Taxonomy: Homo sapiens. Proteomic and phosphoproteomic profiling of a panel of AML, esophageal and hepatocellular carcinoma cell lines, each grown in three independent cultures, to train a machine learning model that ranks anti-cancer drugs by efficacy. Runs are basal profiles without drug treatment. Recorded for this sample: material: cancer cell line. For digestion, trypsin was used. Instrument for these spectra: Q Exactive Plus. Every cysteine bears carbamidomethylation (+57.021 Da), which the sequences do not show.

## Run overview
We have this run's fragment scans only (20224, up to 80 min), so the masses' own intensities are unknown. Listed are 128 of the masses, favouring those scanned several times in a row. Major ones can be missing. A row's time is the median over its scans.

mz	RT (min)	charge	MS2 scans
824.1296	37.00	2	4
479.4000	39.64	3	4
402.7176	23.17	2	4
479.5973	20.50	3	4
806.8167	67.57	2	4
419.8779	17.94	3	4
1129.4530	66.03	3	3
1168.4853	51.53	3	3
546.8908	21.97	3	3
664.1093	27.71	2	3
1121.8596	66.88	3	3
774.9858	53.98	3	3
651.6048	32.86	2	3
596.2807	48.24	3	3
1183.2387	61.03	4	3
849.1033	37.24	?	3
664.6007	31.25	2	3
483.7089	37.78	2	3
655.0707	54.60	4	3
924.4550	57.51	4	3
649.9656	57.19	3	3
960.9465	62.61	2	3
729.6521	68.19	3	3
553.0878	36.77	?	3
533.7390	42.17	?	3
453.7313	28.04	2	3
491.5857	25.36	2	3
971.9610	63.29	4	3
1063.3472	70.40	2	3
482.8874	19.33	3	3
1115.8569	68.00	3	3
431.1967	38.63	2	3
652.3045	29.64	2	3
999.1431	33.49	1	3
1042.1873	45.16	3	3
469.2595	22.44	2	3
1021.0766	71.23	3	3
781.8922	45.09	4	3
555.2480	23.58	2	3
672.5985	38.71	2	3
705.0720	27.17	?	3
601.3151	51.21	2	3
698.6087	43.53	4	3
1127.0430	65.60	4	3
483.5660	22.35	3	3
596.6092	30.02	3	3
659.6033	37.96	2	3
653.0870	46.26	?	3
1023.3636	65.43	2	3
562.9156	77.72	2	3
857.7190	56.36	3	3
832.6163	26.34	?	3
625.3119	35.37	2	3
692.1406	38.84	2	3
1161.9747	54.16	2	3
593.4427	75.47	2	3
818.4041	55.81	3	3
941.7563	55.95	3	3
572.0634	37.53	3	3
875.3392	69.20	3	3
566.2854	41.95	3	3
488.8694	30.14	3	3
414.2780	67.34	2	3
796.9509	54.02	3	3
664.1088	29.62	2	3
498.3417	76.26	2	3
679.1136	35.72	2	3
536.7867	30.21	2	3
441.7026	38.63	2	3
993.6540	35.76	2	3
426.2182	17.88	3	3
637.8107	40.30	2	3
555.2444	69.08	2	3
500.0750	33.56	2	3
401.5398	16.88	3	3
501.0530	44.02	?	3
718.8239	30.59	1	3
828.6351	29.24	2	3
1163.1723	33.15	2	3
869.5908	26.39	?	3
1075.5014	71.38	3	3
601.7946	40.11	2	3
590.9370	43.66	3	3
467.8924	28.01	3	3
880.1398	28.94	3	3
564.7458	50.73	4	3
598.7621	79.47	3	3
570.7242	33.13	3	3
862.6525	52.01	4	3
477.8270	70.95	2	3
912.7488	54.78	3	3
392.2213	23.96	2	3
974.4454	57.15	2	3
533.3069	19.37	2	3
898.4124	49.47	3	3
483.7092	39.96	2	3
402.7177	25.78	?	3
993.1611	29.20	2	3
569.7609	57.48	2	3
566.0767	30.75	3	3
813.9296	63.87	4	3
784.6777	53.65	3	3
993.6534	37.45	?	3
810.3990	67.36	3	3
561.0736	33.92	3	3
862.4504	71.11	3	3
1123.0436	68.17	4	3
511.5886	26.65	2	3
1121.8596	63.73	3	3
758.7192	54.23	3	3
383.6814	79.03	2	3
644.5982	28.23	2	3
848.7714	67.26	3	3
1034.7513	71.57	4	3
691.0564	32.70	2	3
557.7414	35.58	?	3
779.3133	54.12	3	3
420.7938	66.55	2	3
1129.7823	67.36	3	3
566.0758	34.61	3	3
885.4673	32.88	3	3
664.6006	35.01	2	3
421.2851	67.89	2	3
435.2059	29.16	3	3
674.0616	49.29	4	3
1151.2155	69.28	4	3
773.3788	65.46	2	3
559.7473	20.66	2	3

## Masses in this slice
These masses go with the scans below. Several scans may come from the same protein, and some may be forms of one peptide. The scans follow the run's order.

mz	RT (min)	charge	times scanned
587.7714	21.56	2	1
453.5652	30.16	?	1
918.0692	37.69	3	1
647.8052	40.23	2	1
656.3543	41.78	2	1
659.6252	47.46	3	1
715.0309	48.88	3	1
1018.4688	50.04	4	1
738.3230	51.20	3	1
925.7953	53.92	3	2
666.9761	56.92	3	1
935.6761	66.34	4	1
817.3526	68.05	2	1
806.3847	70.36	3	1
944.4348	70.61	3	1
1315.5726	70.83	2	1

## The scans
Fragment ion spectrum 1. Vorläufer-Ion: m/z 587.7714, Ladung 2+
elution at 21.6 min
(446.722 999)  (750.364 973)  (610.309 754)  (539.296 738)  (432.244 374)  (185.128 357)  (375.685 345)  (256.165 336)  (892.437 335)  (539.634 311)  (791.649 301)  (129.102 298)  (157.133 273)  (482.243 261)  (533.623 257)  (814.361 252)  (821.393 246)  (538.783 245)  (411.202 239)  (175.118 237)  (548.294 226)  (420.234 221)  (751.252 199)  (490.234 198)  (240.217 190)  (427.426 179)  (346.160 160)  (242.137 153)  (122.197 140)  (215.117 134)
Call: LAAAAS[Phospho]PHSGGR [near certain]
Source protein: Pericentrin (PCNT, O95613)
Assigned peaks:
- 157.133: a2
- 175.118: y1
- 185.128: b2
- 215.117: y2-NH3
- 256.165: b3
- 375.685: y8-H3PO4(2+)
- 411.202: y9-H3PO4(2+)
- 446.722: y10-H3PO4(2+)
- 482.243: y11-H3PO4(2+)
- 538.783: p-H3PO4(2+)
- 610.309: y6
- 750.364: y8-H3PO4
- 821.393: y9-H3PO4
- 892.437: y10-H3PO4

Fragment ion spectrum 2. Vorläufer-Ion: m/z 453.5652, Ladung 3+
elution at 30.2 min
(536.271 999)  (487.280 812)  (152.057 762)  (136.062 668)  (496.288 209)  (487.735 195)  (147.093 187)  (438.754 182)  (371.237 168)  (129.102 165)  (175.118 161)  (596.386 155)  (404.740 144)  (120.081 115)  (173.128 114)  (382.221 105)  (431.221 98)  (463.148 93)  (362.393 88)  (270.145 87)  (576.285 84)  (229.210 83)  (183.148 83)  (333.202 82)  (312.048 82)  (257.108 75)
Call: SSLPPNS[Phospho]PKPVR [very likely]
Source protein: C-myc promoter-binding protein (DENND4A, Q7Z401)
Assigned peaks:
- 175.118: y1
- 270.145: b3-H2O
- 333.202: y6-H3PO4(2+)
- 371.237: y3
- 438.754: y8-H3PO4(2+)
- 487.280: y9-H3PO4(2+)
- 487.735: y8(2+)
- 536.271: y9(2+)
- 596.386: y5

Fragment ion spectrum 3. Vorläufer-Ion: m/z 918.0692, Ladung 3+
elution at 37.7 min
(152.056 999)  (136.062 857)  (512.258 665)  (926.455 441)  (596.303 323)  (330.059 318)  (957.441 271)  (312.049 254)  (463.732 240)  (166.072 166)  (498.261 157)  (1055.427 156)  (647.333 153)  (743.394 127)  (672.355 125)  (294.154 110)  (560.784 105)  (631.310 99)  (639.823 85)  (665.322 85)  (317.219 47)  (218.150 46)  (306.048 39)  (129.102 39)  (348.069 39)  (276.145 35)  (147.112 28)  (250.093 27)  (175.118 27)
Call: GVHIHQAGGS[Phospho]PPASS[Phospho]TSSSSLTNDVAK [long shot]; GVHIHQAGGS[Phospho]PPASSTSSS[Phospho]SLTNDVAK [long shot]; GVHIHQAGGS[Phospho]PPASSTSS[Phospho]SSLTNDVAK [long shot]; GVHIHQAGGS[Phospho]PPASSTS[Phospho]SSSLTNDVAK [long shot]
Positional isomers that this scan does not fully resolve.
Source protein: Regulatory-associated protein of mTOR (RPTOR, Q8N122), if the peptide is right
Assigned peaks under the best match:
- 129.102: a2
- 147.112: y1
- 218.150: y2
- 276.145: b3-H2O
- 294.154: b3
- 317.219: y3
- 463.732: b10-H3PO4(2+)
- 512.258: b11-H3PO4(2+)
- 560.784: b12-H3PO4(2+)
- 596.303: b13-H3PO4(2+)
- 639.823: b14-H3PO4(2+)
- 647.333: y6
- 672.355: b6
- 743.394: b7
- 926.455: b10-H3PO4

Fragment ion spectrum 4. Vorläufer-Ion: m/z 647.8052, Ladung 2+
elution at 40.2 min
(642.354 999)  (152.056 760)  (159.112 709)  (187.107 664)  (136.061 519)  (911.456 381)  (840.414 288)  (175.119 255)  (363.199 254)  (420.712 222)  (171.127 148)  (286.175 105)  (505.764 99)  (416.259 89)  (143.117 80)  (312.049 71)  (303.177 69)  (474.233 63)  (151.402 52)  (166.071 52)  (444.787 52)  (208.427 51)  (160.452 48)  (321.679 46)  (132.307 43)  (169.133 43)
Call: SVVADT[Phospho]PELQR [near certain]
Source protein: LIM and SH3 domain protein 1 (LASP1, Q14847)
Assigned peaks:
- 159.112: a2
- 175.119: y1
- 187.107: b2
- 286.175: b3
- 303.177: y2
- 321.679: y5(2+)
- 363.199: y6-H3PO4(2+)
- 416.259: y3
- 420.712: y7-H3PO4(2+)
- 505.764: y9-H3PO4(2+)
- 642.354: y5
- 840.414: y7-H3PO4
- 911.456: y8-H3PO4

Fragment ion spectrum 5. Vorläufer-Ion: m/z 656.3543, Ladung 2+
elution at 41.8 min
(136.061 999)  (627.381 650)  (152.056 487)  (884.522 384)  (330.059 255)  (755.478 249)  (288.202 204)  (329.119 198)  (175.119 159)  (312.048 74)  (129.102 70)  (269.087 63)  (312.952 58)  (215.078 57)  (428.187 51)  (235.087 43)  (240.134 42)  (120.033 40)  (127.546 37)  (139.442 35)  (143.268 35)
Call: [Carbamyl]-GNNVEKPLELR [very likely]
Source protein: Desmoglein-2 (DSG2, Q14126)
Assigned peaks:
- 175.119: y1
- 215.078: b2
- 288.202: y2
- 329.119: b3
- 428.187: b4
- 627.381: y5
- 755.478: y6
- 884.522: y7

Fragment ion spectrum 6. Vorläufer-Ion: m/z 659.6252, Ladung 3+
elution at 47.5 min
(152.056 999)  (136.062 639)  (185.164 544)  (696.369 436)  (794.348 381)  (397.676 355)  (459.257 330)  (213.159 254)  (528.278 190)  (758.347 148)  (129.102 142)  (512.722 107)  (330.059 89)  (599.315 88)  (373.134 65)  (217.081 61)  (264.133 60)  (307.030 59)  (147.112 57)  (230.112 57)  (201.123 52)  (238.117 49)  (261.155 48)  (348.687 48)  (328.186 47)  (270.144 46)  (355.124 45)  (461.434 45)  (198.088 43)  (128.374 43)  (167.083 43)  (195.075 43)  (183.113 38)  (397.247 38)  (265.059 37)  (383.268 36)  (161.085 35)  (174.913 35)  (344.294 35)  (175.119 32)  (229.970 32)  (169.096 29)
Call: VLDTSS[Phospho]LTQSAPAS[Phospho]PTNK [long shot]; VLDTSSLT[Phospho]QSAPAS[Phospho]PTNK [long shot]; VLDTS[Phospho]SLTQSAPAS[Phospho]PTNK [long shot]; VLDT[Phospho]SSLTQSAPAS[Phospho]PTNK [long shot]
Positional isomers that this scan does not fully resolve.
Source protein: Regulatory-associated protein of mTOR (RPTOR, Q8N122), if the peptide is right
Assigned peaks under the best match:
- 129.102: y1-H2O
- 147.112: y1
- 169.096: internal-AP
- 185.164: a2
- 213.159: b2
- 217.081: internal-DT
- 230.112: internal-TQ
- 261.155: y2
- 265.059: internal-S[Phospho]P
- 328.186: b3
- 348.687: y7-H3PO4(2+)
- 397.676: y7(2+)
- 459.257: y4
- 528.278: y5-H3PO4
- 599.315: y6-H3PO4
- 696.369: y7-H3PO4
- 794.348: y7

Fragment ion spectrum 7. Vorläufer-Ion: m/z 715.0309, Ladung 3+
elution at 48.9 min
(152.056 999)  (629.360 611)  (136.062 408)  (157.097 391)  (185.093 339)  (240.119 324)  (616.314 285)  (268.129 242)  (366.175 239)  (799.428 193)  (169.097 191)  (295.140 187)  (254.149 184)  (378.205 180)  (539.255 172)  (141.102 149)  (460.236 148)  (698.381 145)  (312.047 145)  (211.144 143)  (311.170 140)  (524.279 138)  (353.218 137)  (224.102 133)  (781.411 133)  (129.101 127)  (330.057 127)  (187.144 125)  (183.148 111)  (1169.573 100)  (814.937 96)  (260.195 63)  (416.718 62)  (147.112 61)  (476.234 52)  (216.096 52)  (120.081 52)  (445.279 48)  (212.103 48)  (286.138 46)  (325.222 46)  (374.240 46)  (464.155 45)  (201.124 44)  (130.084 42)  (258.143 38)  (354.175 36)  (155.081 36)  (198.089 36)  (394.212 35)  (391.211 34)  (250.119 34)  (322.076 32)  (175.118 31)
Call: SPTLSQVHSPLVTS[Phospho]PSANLK [likely]
Source protein: B-cell CLL/lymphoma 9-like protein (BCL9L, Q86UU0), if the peptide is right
Assigned peaks:
- 129.101: y1-H2O
- 130.084: y1-NH3
- 147.112: y1
- 157.097: a2
- 185.093: b2
- 258.143: a3
- 260.195: y2
- 268.129: b3-H2O
- 286.138: b3
- 374.240: y3
- 416.718: b8-H2O(2+)
- 445.279: y4
- 460.236: b9-H2O(2+)
- 629.360: y6
- 698.381: y7-H3PO4
- 799.428: y8-H3PO4

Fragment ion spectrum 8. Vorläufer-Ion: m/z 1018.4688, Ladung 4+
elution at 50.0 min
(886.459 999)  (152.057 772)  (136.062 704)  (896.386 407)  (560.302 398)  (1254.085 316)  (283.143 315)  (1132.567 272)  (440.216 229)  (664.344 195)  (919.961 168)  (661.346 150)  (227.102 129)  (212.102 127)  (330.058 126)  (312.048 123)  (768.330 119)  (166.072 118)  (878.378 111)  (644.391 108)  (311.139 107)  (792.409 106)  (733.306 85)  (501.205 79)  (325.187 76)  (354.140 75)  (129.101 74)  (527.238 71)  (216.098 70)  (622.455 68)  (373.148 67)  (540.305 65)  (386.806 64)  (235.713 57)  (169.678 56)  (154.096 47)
Call: FYSQQNQPNLDTQSGPESLLNSQS[Phospho]PESKPQTPSQTK [likely]; FYSQQNQPNLDTQSGPESLLNS[Phospho]QSPESKPQTPSQTK [long shot]
Positional isomers that this scan does not fully resolve.
Source protein: Zinc finger MYM-type protein 3 (ZMYM3, Q14202)
Assigned peaks under the best match:
- 129.101: y1-H2O
- 212.102: internal-PN
- 216.098: internal-SQ
- 227.102: internal-PE
- 283.143: a2
- 311.139: b2
- 325.187: internal-PNL
- 440.216: internal-PNLD
- 540.305: internal-PESLL
- 560.302: y5
- 661.346: y6
- 664.344: y12(2+)
- 768.330: b6
- 878.378: b7-H2O
- 886.459: y8
- 896.386: b7
- 919.961: y17-H3PO4(2+)
- 1254.085: y23(2+)

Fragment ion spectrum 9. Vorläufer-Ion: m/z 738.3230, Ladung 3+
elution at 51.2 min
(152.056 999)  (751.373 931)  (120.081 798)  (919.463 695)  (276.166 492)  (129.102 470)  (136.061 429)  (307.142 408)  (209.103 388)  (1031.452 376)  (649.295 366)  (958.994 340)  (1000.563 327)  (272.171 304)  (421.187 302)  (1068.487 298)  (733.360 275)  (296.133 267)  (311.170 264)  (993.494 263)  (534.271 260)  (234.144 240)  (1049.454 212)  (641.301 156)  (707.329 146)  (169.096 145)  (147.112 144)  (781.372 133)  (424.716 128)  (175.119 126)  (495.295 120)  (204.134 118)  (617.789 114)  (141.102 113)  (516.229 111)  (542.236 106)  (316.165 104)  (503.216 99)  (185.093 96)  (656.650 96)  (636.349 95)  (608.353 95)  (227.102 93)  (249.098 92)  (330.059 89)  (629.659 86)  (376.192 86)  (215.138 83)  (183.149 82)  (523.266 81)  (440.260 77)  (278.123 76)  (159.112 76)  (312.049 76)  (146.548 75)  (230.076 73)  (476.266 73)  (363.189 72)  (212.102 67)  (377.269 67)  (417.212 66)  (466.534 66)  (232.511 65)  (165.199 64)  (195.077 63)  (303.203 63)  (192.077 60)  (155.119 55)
Call: AHSLGGLDPAFTS[Phospho]TEDLNCK [toss-up]; AHSLGGLDPAFT[Phospho]STEDLNCK [long shot]; AHSLGGLDPAFTST[Phospho]EDLNCK [long shot]
Positional isomers that this scan does not fully resolve.
Source protein: Signal-induced proliferation-associated 1-like protein 3 (SIPA1L3, O60292)
Assigned peaks under the best match:
- 120.081: immonium F
- 129.102: y1-H2O
- 147.112: y1
- 209.103: b2
- 278.123: b3-H2O
- 296.133: b3
- 307.142: y2
- 316.165: internal-PAF
- 376.192: b8(2+)
- 417.212: internal-PAFT
- 421.187: y3
- 424.716: b9(2+)
- 523.266: b6
- 534.271: y4
- 608.353: a7
- 636.349: b7
- 649.295: y5
- 733.360: b8-H2O
- 751.373: b8
- 919.463: b10
- 1049.454: y9-H3PO4

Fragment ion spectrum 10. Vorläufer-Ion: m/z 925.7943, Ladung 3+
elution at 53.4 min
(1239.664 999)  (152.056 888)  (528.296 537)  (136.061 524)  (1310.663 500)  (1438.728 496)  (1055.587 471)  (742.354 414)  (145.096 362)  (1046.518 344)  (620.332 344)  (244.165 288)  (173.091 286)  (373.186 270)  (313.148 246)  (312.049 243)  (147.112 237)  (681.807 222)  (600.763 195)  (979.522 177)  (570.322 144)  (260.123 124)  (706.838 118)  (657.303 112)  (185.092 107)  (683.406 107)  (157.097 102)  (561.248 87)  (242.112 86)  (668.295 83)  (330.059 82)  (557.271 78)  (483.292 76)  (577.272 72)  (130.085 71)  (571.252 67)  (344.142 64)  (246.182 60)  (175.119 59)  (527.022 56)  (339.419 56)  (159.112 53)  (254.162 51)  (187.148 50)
Call: TASAETPRPSQLAQPSPFQLSAS[Phospho]VPK [likely]; TASAETPRPSQLAQPSPFQLS[Phospho]ASVPK [long shot]
Positional isomers that this scan does not fully resolve.
Source protein: Signal-induced proliferation-associated 1-like protein 3 (SIPA1L3, O60292)
Assigned peaks under the best match:
- 130.085: y1-NH3
- 145.096: a2
- 147.112: y1
- 157.097: internal-PS-CO
- 173.091: b2
- 185.092: internal-PS
- 242.112: b3-H2O
- 244.165: y2
- 254.162: internal-PR
- 260.123: b3
- 313.148: b4-H2O
- 373.186: internal-PFQ
- 483.292: y5-H3PO4
- 528.296: y10-H3PO4(2+)
- 557.271: internal-PSPFQ
- 561.248: b6
- 570.322: y6-H3PO4
- 668.295: y6
- 683.406: y7-H3PO4
- 1055.587: y10-H3PO4
- 1239.664: y12-H3PO4
- 1310.663: b13
- 1438.728: b14

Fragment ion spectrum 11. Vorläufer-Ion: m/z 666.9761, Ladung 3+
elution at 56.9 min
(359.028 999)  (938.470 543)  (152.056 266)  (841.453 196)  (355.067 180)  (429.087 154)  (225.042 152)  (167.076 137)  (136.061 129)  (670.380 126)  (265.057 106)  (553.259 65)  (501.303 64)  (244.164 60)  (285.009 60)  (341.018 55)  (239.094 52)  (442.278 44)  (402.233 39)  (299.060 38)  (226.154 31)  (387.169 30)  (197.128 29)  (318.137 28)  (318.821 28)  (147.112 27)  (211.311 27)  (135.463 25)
Call: LKS[Phospho]PSMAVPS[Phospho]PGWVASPK [likely]; LKSPS[Phospho]MAVPS[Phospho]PGWVASPK [long shot]
Positional isomers that this scan does not fully resolve.
Source protein: B-cell CLL/lymphoma 9-like protein (BCL9L, Q86UU0)
Assigned peaks under the best match:
- 147.112: y1
- 226.154: y2-H2O
- 244.164: y2
- 402.233: y4
- 501.303: y5
- 553.259: y10(2+)
- 841.453: y8

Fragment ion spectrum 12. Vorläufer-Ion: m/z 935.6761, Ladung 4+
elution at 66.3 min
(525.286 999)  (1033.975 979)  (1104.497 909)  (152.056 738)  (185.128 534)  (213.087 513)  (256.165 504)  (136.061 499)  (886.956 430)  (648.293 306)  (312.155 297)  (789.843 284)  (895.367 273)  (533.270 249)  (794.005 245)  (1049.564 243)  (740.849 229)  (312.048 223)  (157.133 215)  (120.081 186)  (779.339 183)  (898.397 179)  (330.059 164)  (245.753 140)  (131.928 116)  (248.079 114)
Call: LAALKDEPQT[Phospho]VPDVPSFGESPPLS[Phospho]PIDMDTQER [toss-up]; LAALKDEPQTVPDVPSFGES[Phospho]PPLS[Phospho]PIDMDTQER [long shot]; LAALKDEPQTVPDVPS[Phospho]FGESPPLS[Phospho]PIDMDTQER [long shot]
Positional isomers that this scan does not fully resolve.
Source protein: Transcription factor JunD (JUND, P17535)
Assigned peaks under the best match:
- 120.081: immonium F
- 157.133: a2
- 185.128: b2
- 213.087: internal-PD
- 256.165: b3
- 312.155: internal-VPD
- 525.286: b10-H3PO4(2+)
- 533.270: y4
- 648.293: y5
- 779.339: y6
- 789.843: y13(2+)
- 1049.564: b10-H3PO4
- 1104.497: y9

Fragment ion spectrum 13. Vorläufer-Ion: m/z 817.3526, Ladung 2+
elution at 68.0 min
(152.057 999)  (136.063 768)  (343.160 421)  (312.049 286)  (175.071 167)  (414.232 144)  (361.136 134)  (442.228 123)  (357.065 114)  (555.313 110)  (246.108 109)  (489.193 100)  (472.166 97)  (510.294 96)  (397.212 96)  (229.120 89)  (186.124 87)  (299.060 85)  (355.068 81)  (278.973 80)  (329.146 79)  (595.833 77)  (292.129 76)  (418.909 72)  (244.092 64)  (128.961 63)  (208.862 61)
Call: LDNVLLDTYQDASS[Phospho] [likely]; LDNVLLDTYQDAS[Phospho]S [long shot]
Positional isomers that this scan does not fully resolve.
Source protein: O-phosphoseryl-tRNA(Sec) selenium transferase (SEPSECS, Q9HD40)
Assigned peaks under the best match:
- 175.071: y2-H3PO4
- 229.120: b2
- 246.108: y3-H3PO4
- 329.146: internal-DNV
- 343.160: b3
- 361.136: y4-H3PO4
- 414.232: a4
- 442.228: b4
- 489.193: y5-H3PO4
- 555.313: b5

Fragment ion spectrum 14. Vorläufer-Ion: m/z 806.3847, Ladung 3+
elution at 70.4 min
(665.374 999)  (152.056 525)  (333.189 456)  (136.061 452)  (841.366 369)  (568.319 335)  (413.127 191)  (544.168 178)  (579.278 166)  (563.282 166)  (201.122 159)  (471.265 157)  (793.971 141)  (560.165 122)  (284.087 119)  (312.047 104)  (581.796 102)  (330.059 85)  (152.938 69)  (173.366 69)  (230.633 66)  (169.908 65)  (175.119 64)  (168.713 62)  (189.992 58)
Call: LSLSPISLAESWEDGS[Phospho]PPPQAR [long shot]; LSLS[Phospho]PISLAESWEDGSPPPQAR [long shot]; LSLSPISLAES[Phospho]WEDGSPPPQAR [long shot]
Positional isomers that this scan does not fully resolve.
Source protein: Uncharacterized protein C1orf226 (C1orf226, A1L170), if the peptide is right
Assigned peaks under the best match:
- 175.119: y1
- 201.122: b2
- 333.189: y6(2+)
- 471.265: y4
- 568.319: y5
- 665.374: y6

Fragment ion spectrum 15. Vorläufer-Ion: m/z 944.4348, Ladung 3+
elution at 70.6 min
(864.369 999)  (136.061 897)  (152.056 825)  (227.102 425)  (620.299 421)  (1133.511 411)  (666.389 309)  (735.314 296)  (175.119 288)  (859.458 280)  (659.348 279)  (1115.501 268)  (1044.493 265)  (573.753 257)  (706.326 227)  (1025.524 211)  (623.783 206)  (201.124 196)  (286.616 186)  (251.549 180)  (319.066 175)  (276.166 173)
Call: ISGESMESTPELLLIS[Phospho]SLEDTNETR [toss-up]; ISGESMESTPELLLISS[Phospho]LEDTNETR [long shot]
Positional isomers that this scan does not fully resolve.
Source protein: C-myc promoter-binding protein (DENND4A, Q7Z401)
Assigned peaks under the best match:
- 175.119: y1
- 201.124: b2
- 276.166: y2
- 620.299: y5
- 864.369: y7
- 1133.511: y10-H3PO4

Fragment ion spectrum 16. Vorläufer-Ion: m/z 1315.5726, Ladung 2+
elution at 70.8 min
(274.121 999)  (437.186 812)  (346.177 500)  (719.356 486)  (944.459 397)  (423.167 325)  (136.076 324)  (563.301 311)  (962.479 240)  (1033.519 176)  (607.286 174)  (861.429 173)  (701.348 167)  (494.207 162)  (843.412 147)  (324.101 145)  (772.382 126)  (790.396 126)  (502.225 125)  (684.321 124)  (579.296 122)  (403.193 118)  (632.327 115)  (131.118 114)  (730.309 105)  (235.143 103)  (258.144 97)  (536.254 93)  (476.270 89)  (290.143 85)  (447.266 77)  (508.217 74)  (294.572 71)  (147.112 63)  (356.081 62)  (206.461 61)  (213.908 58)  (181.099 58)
Call: LCYVALDFEQEMATAASS[Phospho]SSLEK [very likely]; LCYVALDFEQEMATAAS[Phospho]SSSLEK [long shot]; LCYVALDFEQEMATAASSS[Phospho]SLEK [long shot]
Positional isomers that this scan does not fully resolve.
Source protein: Actin, cytoplasmic 2 (ACTG1, P63261) (or a close relative)
Assigned peaks under the best match:
- 136.076: immonium Y
- 147.112: y1
- 258.144: y2-H2O
- 274.121: b2
- 324.101: internal-CY
- 423.167: internal-CYV
- 437.186: b3
- 476.270: y4
- 494.207: internal-CYVA
- 536.254: b4
- 563.301: y5
- 579.296: a5
- 607.286: b5
- 632.327: y6-H3PO4
- 719.356: y7-H3PO4
- 730.309: y6
- 790.396: y8-H3PO4
- 861.429: y9-H3PO4
- 962.479: y10-H3PO4
- 1033.519: y11-H3PO4

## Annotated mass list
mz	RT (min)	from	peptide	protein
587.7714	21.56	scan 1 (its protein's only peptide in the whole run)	LAAAAS[Phospho]PHSGGR	PCNT (rests on one peptide)
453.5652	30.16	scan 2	SSLPPNS[Phospho]PKPVR	DENND4A
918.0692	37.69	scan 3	GVHIHQAGGS[Phospho]PPASS[Phospho]TSSSSLTNDVAK (only a guess)	RPTOR, if the peptide is right
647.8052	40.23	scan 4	SVVADT[Phospho]PELQR	LASP1
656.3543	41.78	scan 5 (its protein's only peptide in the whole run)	[Carbamyl]-GNNVEKPLELR	DSG2 (rests on one peptide)
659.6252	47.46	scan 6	VLDTSS[Phospho]LTQSAPAS[Phospho]PTNK (only a guess)	RPTOR, if the peptide is right
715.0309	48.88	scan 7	SPTLSQVHSPLVTS[Phospho]PSANLK (uncertain)	BCL9L, if the peptide is right
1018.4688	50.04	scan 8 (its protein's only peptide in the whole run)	FYSQQNQPNLDTQSGPESLLNSQS[Phospho]PESKPQTPSQTK (site uncertain)	ZMYM3 (rests on one peptide)
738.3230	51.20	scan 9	AHSLGGLDPAFTS[Phospho]TEDLNCK (site uncertain)	SIPA1L3
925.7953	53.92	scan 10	TASAETPRPSQLAQPSPFQLSAS[Phospho]VPK (site uncertain)	SIPA1L3
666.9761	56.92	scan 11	LKS[Phospho]PSMAVPS[Phospho]PGWVASPK (site uncertain)	BCL9L
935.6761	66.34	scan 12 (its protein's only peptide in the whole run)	LAALKDEPQT[Phospho]VPDVPSFGESPPLS[Phospho]PIDMDTQER (site uncertain)	JUND (rests on one peptide)
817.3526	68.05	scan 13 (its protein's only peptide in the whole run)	LDNVLLDTYQDASS[Phospho] (site uncertain)	SEPSECS (rests on one peptide)
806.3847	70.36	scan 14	LSLSPISLAESWEDGS[Phospho]PPPQAR (only a guess)	C1orf226, if the peptide is right
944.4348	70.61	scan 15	ISGESMESTPELLLIS[Phospho]SLEDTNETR (site uncertain)	DENND4A
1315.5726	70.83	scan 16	LCYVALDFEQEMATAASS[Phospho]SSLEK (site uncertain)	ACTG1 (or a close relative)

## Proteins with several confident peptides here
- Scans 2 and 15: 2 peptides of C-myc promoter-binding protein (DENND4A, Q7Z401). These scans cover residues 978-1002 and 1250-1261 of its 1863 residues.
- Scans 9 and 10: 2 peptides of Signal-induced proliferation-associated 1-like protein 3 (SIPA1L3, O60292). These scans cover residues 389-408 and 1418-1443 of its 1781 residues.